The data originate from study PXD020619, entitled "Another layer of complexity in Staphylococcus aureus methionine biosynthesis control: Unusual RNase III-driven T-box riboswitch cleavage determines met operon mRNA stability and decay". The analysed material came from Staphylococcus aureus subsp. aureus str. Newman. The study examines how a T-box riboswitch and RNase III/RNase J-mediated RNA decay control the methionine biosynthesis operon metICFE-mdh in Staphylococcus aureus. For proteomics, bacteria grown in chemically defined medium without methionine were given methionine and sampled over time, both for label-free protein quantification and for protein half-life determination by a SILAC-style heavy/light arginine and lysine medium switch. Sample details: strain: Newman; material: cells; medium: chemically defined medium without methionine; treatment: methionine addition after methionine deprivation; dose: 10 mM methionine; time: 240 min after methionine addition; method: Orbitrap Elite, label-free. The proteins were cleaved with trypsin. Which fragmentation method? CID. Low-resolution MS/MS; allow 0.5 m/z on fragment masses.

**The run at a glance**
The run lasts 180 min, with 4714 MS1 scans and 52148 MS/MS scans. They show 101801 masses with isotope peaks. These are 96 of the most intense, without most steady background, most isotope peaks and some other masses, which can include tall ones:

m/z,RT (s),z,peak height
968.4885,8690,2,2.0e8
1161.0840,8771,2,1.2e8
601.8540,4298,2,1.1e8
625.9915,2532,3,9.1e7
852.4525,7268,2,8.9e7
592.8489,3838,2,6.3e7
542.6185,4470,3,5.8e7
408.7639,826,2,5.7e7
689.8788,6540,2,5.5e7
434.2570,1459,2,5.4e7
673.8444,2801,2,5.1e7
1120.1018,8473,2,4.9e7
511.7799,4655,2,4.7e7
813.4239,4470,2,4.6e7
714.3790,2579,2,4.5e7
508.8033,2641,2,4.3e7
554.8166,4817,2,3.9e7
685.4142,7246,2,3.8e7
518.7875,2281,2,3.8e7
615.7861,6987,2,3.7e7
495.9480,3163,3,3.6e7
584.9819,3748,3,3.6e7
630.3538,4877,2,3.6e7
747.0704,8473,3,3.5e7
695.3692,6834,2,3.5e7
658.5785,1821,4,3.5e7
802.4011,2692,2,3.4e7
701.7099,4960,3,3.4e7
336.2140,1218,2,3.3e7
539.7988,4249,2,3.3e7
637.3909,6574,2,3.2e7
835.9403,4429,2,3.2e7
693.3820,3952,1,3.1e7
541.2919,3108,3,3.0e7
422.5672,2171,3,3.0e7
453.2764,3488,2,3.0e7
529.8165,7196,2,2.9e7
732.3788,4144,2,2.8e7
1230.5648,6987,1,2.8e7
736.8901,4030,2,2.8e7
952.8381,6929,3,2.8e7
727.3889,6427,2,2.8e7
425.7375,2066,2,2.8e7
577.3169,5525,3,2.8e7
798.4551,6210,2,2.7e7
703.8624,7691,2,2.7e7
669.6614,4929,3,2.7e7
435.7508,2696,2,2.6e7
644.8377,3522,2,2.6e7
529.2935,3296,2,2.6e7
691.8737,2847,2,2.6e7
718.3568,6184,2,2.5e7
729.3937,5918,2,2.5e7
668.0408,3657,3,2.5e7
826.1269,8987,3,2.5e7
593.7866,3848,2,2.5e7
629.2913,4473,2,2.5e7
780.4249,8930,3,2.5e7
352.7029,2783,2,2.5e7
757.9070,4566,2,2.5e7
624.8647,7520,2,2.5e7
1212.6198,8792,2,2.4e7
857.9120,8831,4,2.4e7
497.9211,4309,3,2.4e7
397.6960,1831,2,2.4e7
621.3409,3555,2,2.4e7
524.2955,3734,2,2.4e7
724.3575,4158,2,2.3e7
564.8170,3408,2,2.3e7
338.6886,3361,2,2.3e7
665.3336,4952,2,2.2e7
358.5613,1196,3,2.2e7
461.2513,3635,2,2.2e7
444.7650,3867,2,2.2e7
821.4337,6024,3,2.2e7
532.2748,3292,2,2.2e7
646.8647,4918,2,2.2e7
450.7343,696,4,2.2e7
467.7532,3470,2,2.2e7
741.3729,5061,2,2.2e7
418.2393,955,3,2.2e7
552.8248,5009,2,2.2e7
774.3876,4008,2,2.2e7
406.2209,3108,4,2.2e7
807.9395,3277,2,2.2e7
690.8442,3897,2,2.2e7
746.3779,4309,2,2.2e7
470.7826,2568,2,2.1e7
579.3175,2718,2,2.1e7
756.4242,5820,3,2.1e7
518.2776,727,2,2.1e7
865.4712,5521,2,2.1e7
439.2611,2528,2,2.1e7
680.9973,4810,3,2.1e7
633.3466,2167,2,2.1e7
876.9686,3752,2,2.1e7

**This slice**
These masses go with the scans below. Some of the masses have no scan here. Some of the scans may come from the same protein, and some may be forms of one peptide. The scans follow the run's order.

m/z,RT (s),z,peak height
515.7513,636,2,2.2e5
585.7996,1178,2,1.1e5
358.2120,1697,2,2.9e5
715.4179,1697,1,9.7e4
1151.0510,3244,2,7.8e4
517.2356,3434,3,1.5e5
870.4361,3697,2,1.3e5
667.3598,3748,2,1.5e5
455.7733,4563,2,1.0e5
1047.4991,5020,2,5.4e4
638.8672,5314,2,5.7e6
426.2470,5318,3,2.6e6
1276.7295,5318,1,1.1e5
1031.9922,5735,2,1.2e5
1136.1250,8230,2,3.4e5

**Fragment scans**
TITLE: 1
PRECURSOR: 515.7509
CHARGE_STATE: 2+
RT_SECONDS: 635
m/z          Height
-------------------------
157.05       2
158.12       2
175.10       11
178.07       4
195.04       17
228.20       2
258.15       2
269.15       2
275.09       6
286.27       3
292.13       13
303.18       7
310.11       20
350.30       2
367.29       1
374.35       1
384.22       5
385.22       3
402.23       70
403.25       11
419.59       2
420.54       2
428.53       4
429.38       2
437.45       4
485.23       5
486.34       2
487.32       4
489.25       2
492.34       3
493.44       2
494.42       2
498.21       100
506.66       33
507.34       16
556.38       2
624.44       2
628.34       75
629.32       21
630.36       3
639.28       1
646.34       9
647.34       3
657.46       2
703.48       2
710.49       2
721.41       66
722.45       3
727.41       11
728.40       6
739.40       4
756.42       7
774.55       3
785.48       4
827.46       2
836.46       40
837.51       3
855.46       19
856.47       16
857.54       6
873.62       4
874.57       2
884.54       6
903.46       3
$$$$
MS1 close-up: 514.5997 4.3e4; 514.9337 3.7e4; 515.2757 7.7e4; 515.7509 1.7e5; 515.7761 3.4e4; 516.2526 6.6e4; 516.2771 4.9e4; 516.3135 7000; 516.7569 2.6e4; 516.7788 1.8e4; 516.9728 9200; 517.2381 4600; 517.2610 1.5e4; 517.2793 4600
Peak assignments: 195.04 -> b2+, 258.15 -> y2-NH3+, 275.09 -> y2+, 292.13 -> b3-H2O+, 310.11 -> b3+, 487.32 -> y8++, 506.66 -> precursor-H2O++, 624.44 -> y5+, 657.46 -> b6+, 721.41 -> y6+, 722.45 -> y6+ M+1, 756.42 -> b7+, 836.46 -> y7+, 837.51 -> y7+ M+1, 884.54 -> b8+
Suggested sequence: GHDPSYVQK
Reliability: very strong
Competing matches: nothing close

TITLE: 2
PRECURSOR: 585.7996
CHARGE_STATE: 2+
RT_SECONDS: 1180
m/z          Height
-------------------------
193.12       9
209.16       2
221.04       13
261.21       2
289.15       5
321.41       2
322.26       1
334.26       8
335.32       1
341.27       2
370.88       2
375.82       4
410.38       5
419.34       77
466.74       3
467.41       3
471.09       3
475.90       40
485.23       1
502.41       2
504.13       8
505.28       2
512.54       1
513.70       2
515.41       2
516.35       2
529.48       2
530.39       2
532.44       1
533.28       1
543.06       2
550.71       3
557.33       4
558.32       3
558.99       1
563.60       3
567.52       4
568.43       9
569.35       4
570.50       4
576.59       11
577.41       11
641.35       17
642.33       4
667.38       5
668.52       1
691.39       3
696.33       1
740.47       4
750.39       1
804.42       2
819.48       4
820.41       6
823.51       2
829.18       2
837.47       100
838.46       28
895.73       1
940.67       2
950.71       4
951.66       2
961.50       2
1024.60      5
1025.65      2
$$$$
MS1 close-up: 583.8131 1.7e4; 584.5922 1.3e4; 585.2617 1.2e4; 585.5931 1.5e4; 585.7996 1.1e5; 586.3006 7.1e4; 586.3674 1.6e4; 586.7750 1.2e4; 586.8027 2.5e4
Peak assignments: 193.12 -> a2+, 221.04 -> b2+, 334.26 -> b3+, 370.88 -> y6++, 419.34 -> y7++, 475.90 -> y8++, 530.39 -> b5+, 557.33 -> y9++, 576.59 -> precursor-H2O++, 641.35 -> y5+, 642.33 -> y5+ M+1, 667.38 -> b6+, 668.52 -> b6+ M+1, 740.47 -> y6+, 819.48 -> y7-H2O+, 820.41 -> y7-NH3+, 837.47 -> y7+, 838.46 -> y7+ M+1, 950.71 -> y8+, 951.66 -> y8+ M+1, 1024.60 -> b9+, 1025.65 -> b9+ M+1
Suggested sequence: GYLPVHNNEK
Reliability: very strong
Competing matches: nothing close

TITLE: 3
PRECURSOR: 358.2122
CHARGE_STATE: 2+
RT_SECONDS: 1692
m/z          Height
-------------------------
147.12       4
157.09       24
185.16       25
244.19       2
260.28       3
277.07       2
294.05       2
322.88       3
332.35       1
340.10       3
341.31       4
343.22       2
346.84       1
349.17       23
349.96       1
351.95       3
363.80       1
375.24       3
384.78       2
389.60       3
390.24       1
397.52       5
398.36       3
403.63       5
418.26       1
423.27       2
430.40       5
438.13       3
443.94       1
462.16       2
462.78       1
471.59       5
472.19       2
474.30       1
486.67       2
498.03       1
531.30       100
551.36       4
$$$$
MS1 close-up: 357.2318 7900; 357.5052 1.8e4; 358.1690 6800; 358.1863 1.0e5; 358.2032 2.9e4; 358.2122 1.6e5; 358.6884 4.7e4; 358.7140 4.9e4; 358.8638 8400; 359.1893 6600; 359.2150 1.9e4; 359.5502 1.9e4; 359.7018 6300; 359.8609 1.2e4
Peak assignments: 147.12 -> y1+, 157.09 -> a2+, 185.16 -> b2+, 322.88 -> y6++, 341.31 -> b4+, 349.17 -> precursor-H2O++, 375.24 -> y3+, 531.30 -> y5+, 551.36 -> b6-H2O+
Suggested sequence: AIGVMPK
Reliability: very strong
Competing matches: nothing close

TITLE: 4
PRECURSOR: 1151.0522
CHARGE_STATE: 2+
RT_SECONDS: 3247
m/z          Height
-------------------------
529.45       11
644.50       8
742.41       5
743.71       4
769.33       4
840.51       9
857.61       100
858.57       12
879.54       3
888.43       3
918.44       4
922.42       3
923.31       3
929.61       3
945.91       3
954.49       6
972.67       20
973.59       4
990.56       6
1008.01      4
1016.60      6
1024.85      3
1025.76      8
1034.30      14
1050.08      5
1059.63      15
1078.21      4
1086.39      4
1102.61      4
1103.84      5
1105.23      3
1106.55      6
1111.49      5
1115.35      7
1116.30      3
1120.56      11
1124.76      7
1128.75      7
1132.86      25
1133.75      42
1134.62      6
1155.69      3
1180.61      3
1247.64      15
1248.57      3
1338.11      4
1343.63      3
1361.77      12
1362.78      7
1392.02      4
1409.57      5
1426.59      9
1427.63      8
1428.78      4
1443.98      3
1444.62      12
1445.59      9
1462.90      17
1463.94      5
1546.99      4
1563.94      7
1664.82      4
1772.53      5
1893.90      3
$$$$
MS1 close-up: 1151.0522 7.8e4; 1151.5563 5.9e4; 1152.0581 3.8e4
Peak assignments: -
Suggested sequence: no reliable match

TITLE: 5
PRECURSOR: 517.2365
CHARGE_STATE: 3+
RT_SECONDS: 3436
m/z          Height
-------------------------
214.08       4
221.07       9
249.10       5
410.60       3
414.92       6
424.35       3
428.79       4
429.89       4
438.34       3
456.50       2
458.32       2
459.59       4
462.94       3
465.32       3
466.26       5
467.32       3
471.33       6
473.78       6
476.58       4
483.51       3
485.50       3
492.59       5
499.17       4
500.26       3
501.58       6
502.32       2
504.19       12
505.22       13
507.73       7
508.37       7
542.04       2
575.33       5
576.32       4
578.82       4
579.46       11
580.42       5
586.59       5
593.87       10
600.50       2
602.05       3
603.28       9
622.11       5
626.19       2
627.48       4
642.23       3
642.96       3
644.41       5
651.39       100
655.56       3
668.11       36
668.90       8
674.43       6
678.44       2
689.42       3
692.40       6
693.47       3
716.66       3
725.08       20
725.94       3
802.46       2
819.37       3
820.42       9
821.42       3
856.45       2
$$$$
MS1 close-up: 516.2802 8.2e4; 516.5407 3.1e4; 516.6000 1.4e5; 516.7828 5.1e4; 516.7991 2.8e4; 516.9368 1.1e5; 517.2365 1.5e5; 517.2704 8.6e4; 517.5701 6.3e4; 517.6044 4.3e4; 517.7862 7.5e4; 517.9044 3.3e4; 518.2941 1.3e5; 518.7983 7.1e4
Peak assignments: 221.07 -> a2+, 249.10 -> b2+, 579.46 -> b10++, 593.87 -> y10++, 651.39 -> y11++, 725.08 -> y12++
Suggested sequence: TFDSDIQNHVMDK
Reliability: strong
Competing matches: nothing close

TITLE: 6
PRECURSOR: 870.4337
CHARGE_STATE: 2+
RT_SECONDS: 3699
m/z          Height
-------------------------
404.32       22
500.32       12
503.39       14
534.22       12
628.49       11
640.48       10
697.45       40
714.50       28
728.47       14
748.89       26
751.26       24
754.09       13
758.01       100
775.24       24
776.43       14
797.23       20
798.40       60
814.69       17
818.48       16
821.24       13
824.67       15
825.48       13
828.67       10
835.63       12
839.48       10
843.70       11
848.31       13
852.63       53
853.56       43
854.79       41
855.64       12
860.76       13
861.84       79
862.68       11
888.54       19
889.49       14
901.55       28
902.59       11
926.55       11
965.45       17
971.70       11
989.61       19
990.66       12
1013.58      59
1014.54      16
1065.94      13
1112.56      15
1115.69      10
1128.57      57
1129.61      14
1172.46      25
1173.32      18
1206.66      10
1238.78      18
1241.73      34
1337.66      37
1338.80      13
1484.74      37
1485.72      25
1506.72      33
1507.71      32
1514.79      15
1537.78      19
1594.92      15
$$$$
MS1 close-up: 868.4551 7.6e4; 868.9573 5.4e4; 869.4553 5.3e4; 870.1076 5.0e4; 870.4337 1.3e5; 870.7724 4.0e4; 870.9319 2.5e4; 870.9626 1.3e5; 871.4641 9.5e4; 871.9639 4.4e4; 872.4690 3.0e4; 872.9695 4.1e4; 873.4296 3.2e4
Peak assignments: 534.22 -> y5+, 628.49 -> b6+, 751.26 -> y7+, 754.09 -> b14++, 861.84 -> precursor-H2O++, 888.54 -> b8+, 889.49 -> b8+ M+1, 965.45 -> y9+, 989.61 -> b9+, 990.66 -> b9+ M+1, 1112.56 -> y10+, 1206.66 -> b11+, 1484.74 -> y14+, 1485.72 -> y14+ M+1, 1506.72 -> b14+, 1507.71 -> b14+ M+1
Suggested sequence: VRPGAFFLTGC(+57.02)GNESK
Reliability: very strong
Competing matches: nothing close

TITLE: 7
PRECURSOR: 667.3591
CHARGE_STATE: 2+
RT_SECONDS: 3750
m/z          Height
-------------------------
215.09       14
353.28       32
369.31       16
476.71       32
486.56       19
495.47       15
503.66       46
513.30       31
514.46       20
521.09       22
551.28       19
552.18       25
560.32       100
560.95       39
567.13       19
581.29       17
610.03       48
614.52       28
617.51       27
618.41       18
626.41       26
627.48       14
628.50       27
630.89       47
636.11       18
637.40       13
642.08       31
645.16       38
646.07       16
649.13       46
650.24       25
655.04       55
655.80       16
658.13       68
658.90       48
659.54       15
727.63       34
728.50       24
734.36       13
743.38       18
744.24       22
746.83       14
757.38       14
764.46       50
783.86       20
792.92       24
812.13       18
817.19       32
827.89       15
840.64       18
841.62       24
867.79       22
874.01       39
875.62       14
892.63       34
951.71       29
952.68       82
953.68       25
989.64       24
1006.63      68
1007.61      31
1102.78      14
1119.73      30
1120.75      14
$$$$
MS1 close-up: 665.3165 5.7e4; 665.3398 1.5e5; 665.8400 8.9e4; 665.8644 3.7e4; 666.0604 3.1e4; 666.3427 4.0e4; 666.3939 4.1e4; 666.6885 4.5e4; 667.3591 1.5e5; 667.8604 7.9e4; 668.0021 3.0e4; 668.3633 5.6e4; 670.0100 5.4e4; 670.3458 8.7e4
Peak assignments: 215.09 -> b2+, 560.32 -> y9++, 610.03 -> y10++, 617.51 -> y5+, 658.13 -> precursor-H2O++, 764.46 -> y6+, 892.63 -> y7+, 989.64 -> y8-NH3+, 1006.63 -> y8+, 1007.61 -> y8+ M+1, 1119.73 -> y9+, 1120.75 -> y9+ M+1
Suggested sequence: DVINQFNDLKK
Reliability: very strong
Competing matches: nothing close

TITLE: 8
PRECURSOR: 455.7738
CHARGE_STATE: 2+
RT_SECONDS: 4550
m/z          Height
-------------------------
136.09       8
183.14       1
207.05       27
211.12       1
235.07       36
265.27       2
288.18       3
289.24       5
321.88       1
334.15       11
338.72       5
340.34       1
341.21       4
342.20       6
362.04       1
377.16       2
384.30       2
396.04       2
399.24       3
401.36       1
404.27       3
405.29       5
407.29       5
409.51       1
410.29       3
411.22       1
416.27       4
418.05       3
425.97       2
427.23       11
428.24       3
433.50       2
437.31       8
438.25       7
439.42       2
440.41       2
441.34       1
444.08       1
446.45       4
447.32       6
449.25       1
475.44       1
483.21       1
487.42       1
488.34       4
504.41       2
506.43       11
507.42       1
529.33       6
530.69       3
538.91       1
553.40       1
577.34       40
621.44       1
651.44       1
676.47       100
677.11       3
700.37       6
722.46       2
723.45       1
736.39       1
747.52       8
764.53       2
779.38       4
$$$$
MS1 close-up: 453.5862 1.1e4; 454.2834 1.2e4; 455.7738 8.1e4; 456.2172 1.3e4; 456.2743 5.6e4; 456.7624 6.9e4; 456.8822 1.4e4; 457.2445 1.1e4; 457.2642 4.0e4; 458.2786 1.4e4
Peak assignments: 207.05 -> a2+, 235.07 -> b2+, 289.24 -> y5++, 334.15 -> b3+, 338.72 -> y6++, 405.29 -> b4+, 407.29 -> y3+, 488.34 -> y4-H2O+, 506.43 -> y4+, 507.42 -> y4+ M+1, 577.34 -> y5+, 676.47 -> y6+, 747.52 -> y7+, 764.53 -> b7+
Suggested sequence: YAVAVFLK
Reliability: very strong
Competing matches: nothing close

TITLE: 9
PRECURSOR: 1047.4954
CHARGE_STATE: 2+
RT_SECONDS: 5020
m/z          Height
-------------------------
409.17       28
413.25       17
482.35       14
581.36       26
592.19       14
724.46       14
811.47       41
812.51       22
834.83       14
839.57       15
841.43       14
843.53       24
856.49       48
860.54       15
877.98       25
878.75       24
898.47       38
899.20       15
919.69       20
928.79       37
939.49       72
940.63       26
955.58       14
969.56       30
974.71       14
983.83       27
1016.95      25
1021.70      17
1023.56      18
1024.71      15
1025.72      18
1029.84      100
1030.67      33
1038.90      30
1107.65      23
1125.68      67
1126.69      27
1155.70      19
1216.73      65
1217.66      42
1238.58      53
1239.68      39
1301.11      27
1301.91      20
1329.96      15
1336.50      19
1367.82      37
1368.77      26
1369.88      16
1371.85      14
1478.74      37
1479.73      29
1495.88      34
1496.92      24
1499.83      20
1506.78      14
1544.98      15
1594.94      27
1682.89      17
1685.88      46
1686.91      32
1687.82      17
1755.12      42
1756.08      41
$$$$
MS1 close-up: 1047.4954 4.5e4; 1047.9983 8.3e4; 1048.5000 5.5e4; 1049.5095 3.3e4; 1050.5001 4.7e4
Peak assignments: 409.17 -> y3+, 413.25 -> b4+, 482.35 -> b5-H2O+, 581.36 -> b6-H2O+, 724.46 -> y6+, 811.47 -> y7+, 812.51 -> y7+ M+1, 839.57 -> b8-NH3+, 841.43 -> y15++, 843.53 -> b16++, 856.49 -> b8+, 898.47 -> y16++, 939.49 -> y8+, 940.63 -> y8+ M+1, 969.56 -> b9+, 974.71 -> b18++ or y18-H2O++, 983.83 -> y18++, 1023.56 -> b10-NH3+, 1038.90 -> precursor-H2O++, 1107.65 -> y10-H2O+, 1125.68 -> y10+, 1126.69 -> y10+ M+1, 1155.70 -> b11+, 1238.58 -> y11+, 1239.68 -> y11+ M+1, 1367.82 -> y12+, 1368.77 -> y12+ M+1, 1495.88 -> y13+, 1496.92 -> y13+ M+1, 1499.83 -> b14+, 1594.94 -> y14+, 1685.88 -> b16+, 1686.91 -> b16+ M+1
Suggested sequence: (+57.02)-AGINSVQELADKSEADMMK
Reliability: moderate
Competing matches: nothing close

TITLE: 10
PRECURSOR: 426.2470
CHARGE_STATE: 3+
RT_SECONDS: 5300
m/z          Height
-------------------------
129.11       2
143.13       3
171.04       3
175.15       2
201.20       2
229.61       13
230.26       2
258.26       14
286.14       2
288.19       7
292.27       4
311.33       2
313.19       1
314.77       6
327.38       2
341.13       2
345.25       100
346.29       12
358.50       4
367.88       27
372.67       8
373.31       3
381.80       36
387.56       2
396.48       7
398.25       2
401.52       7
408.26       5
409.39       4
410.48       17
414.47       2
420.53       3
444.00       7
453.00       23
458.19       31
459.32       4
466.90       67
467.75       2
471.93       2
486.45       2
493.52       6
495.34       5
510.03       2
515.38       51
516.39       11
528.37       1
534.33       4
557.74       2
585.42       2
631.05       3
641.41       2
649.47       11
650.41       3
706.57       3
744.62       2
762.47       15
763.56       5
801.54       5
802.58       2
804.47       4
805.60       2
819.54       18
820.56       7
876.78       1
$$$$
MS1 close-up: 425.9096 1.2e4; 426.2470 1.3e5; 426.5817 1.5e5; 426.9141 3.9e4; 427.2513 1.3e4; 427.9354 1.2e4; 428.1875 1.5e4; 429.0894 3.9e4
Peak assignments: 229.61 -> y4++, 258.26 -> y5++, 288.19 -> y2+, 292.27 -> b2+, 314.77 -> y6++, 345.25 -> y3+, 372.67 -> y7++ or b6-H2O++, 381.80 -> b6++, 410.48 -> b7++, 458.19 -> y4+, 459.32 -> y4+ M+1, 466.90 -> b8++, 493.52 -> y9++, 495.34 -> b9++, 515.38 -> y5+, 516.39 -> y5+ M+1, 534.33 -> b4+, 649.47 -> b5+, 650.41 -> b5+ M+1, 762.47 -> b6+, 763.56 -> b6+ M+1, 819.54 -> b7+, 820.56 -> b7+ M+1
Suggested sequence: YKLEDLGLGLR
Reliability: very strong
Competing matches: nothing close

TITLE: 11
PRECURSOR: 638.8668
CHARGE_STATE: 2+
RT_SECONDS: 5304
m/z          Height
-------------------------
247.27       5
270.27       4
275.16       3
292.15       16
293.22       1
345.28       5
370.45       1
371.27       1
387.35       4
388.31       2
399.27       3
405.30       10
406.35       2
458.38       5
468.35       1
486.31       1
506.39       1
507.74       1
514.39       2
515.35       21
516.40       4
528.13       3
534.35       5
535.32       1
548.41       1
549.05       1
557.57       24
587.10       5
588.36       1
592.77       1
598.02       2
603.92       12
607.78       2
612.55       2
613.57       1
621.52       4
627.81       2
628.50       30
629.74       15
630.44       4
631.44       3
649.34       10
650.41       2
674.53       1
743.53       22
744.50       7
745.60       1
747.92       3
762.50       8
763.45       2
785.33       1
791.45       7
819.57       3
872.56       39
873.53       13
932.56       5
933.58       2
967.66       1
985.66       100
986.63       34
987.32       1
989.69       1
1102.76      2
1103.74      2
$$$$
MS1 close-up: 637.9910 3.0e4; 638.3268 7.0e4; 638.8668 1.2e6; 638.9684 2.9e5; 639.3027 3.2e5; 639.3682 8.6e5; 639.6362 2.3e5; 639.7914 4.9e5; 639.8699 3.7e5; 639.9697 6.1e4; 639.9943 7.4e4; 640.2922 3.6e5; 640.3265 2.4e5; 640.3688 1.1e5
Same neutral mass as scan 10, in a different charge state and at about the same time. Recurring here: scan 10's b2+, b4+, b5+, b6+, b7+, y3+, y4+ and y5+.
Peak assignments: 270.27 -> y2-H2O+, 275.16 -> b2-NH3+, 292.15 -> b2+, 345.28 -> y3+, 387.35 -> b3-H2O+, 405.30 -> b3+, 406.35 -> b3+ M+1, 458.38 -> y4+, 515.35 -> y5+, 534.35 -> b4+, 535.32 -> b4+ M+1, 557.57 -> y10++, 628.50 -> y6+, 649.34 -> b5+, 650.41 -> b5+ M+1, 743.53 -> y7+, 762.50 -> b6+, 763.45 -> b6+ M+1, 791.45 -> a7+, 819.57 -> b7+, 872.56 -> y8+, 873.53 -> y8+ M+1, 932.56 -> b8+, 933.58 -> b8+ M+1, 985.66 -> y9+, 986.63 -> y9+ M+1, 1102.76 -> b10+
Suggested sequence: YKLEDLGLGLR
Reliability: very strong
Competing matches: nothing close

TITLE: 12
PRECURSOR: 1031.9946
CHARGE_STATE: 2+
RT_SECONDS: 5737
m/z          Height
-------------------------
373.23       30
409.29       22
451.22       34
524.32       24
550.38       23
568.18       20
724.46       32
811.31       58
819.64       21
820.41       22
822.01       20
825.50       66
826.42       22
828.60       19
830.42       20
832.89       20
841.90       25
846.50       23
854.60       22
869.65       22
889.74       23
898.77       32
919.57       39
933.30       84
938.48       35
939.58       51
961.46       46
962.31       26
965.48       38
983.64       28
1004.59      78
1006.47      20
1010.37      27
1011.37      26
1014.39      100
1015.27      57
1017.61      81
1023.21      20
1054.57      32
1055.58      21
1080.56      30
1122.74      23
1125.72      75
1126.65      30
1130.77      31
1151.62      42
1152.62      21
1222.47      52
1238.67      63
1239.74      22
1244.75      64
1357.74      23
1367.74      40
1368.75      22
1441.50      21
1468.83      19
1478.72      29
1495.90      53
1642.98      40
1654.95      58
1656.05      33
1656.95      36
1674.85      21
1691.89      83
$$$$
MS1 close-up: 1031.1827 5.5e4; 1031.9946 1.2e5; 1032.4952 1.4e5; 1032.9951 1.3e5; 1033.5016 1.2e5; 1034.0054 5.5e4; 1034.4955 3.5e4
Peak assignments: 409.29 -> y3+, 451.22 -> b5-H2O+, 524.32 -> y4+, 550.38 -> b6-H2O+, 568.18 -> b6+, 724.46 -> y6+, 811.31 -> y7+, 825.50 -> b8+, 826.42 -> b8+ M+1, 889.74 -> y16-H2O++, 898.77 -> y16++, 938.48 -> b9+, 939.58 -> y8+, 983.64 -> y18++, 1023.21 -> precursor-H2O++, 1054.57 -> y9+, 1055.58 -> y9+ M+1, 1125.72 -> y10+, 1126.65 -> y10+ M+1, 1238.67 -> y11+, 1239.74 -> y11+ M+1, 1367.74 -> y12+, 1368.75 -> y12+ M+1, 1468.83 -> b14+, 1478.72 -> y13-NH3+, 1495.90 -> y13+, 1654.95 -> b16+, 1656.05 -> b16+ M+1
Suggested sequence: (+26.02)-AGINSVQELADKSEADMMK
Reliability: strong
Competing matches: nothing close

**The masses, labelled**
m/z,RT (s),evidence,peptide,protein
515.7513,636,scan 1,GHDPSYVQK,Cytokinin riboside 5'-monophosphate phosphoribohydrolase (A0A0H3KBF3)
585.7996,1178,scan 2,GYLPVHNNEK,Peptidase M20 dimerisation domain-containing protein (A0A0H3K762)
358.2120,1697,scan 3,AIGVMPK,Cytokinin riboside 5'-monophosphate phosphoribohydrolase (A0A0H3KBF3)
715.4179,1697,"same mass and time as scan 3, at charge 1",AIGVMPK,Cytokinin riboside 5'-monophosphate phosphoribohydrolase (A0A0H3KBF3)
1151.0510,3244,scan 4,unassigned,-
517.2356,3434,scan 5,TFDSDIQNHVMDK,Peptidase M20 dimerisation domain-containing protein (A0A0H3K762)
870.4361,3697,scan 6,VRPGAFFLTGC(+57.02)GNESK,Peptidase M20 dimerisation domain-containing protein (A0A0H3K762)
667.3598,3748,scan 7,DVINQFNDLKK,Uncharacterized protein (A0A0H3KAX8)
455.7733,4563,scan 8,YAVAVFLK,Peptidase M20 dimerisation domain-containing protein (A0A0H3K762)
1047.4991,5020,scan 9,(+57.02)-AGINSVQELADKSEADMMK (uncertain),"rpoA, if the peptide is right"
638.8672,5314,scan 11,YKLEDLGLGLR,rpoA
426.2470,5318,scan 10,YKLEDLGLGLR,rpoA
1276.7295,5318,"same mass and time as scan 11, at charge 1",YKLEDLGLGLR,rpoA
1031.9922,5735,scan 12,(+26.02)-AGINSVQELADKSEADMMK,rpoA
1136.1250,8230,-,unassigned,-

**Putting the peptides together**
- Scans 1 and 3: 2 peptides of Cytokinin riboside 5'-monophosphate phosphoribohydrolase (NWMN_0649, A0A0H3KBF3). These scans cover residues 13-21 and 60-66 of its 188 residues.
- Scans 2, 5, 6 and 8: 4 peptides of Peptidase M20 dimerisation domain-containing protein (NWMN_0511, A0A0H3K762). These scans cover residues 263-275, 298-307, 341-356 and 376-383 of its 394 residues.
- Scans 10, 11 and 12: 2 peptides of DNA-directed RNA polymerase subunit alpha (rpoA, A6QJ66). These scans cover residues 269-287 and 301-311 of its 314 residues. Scan 9 may belong here too.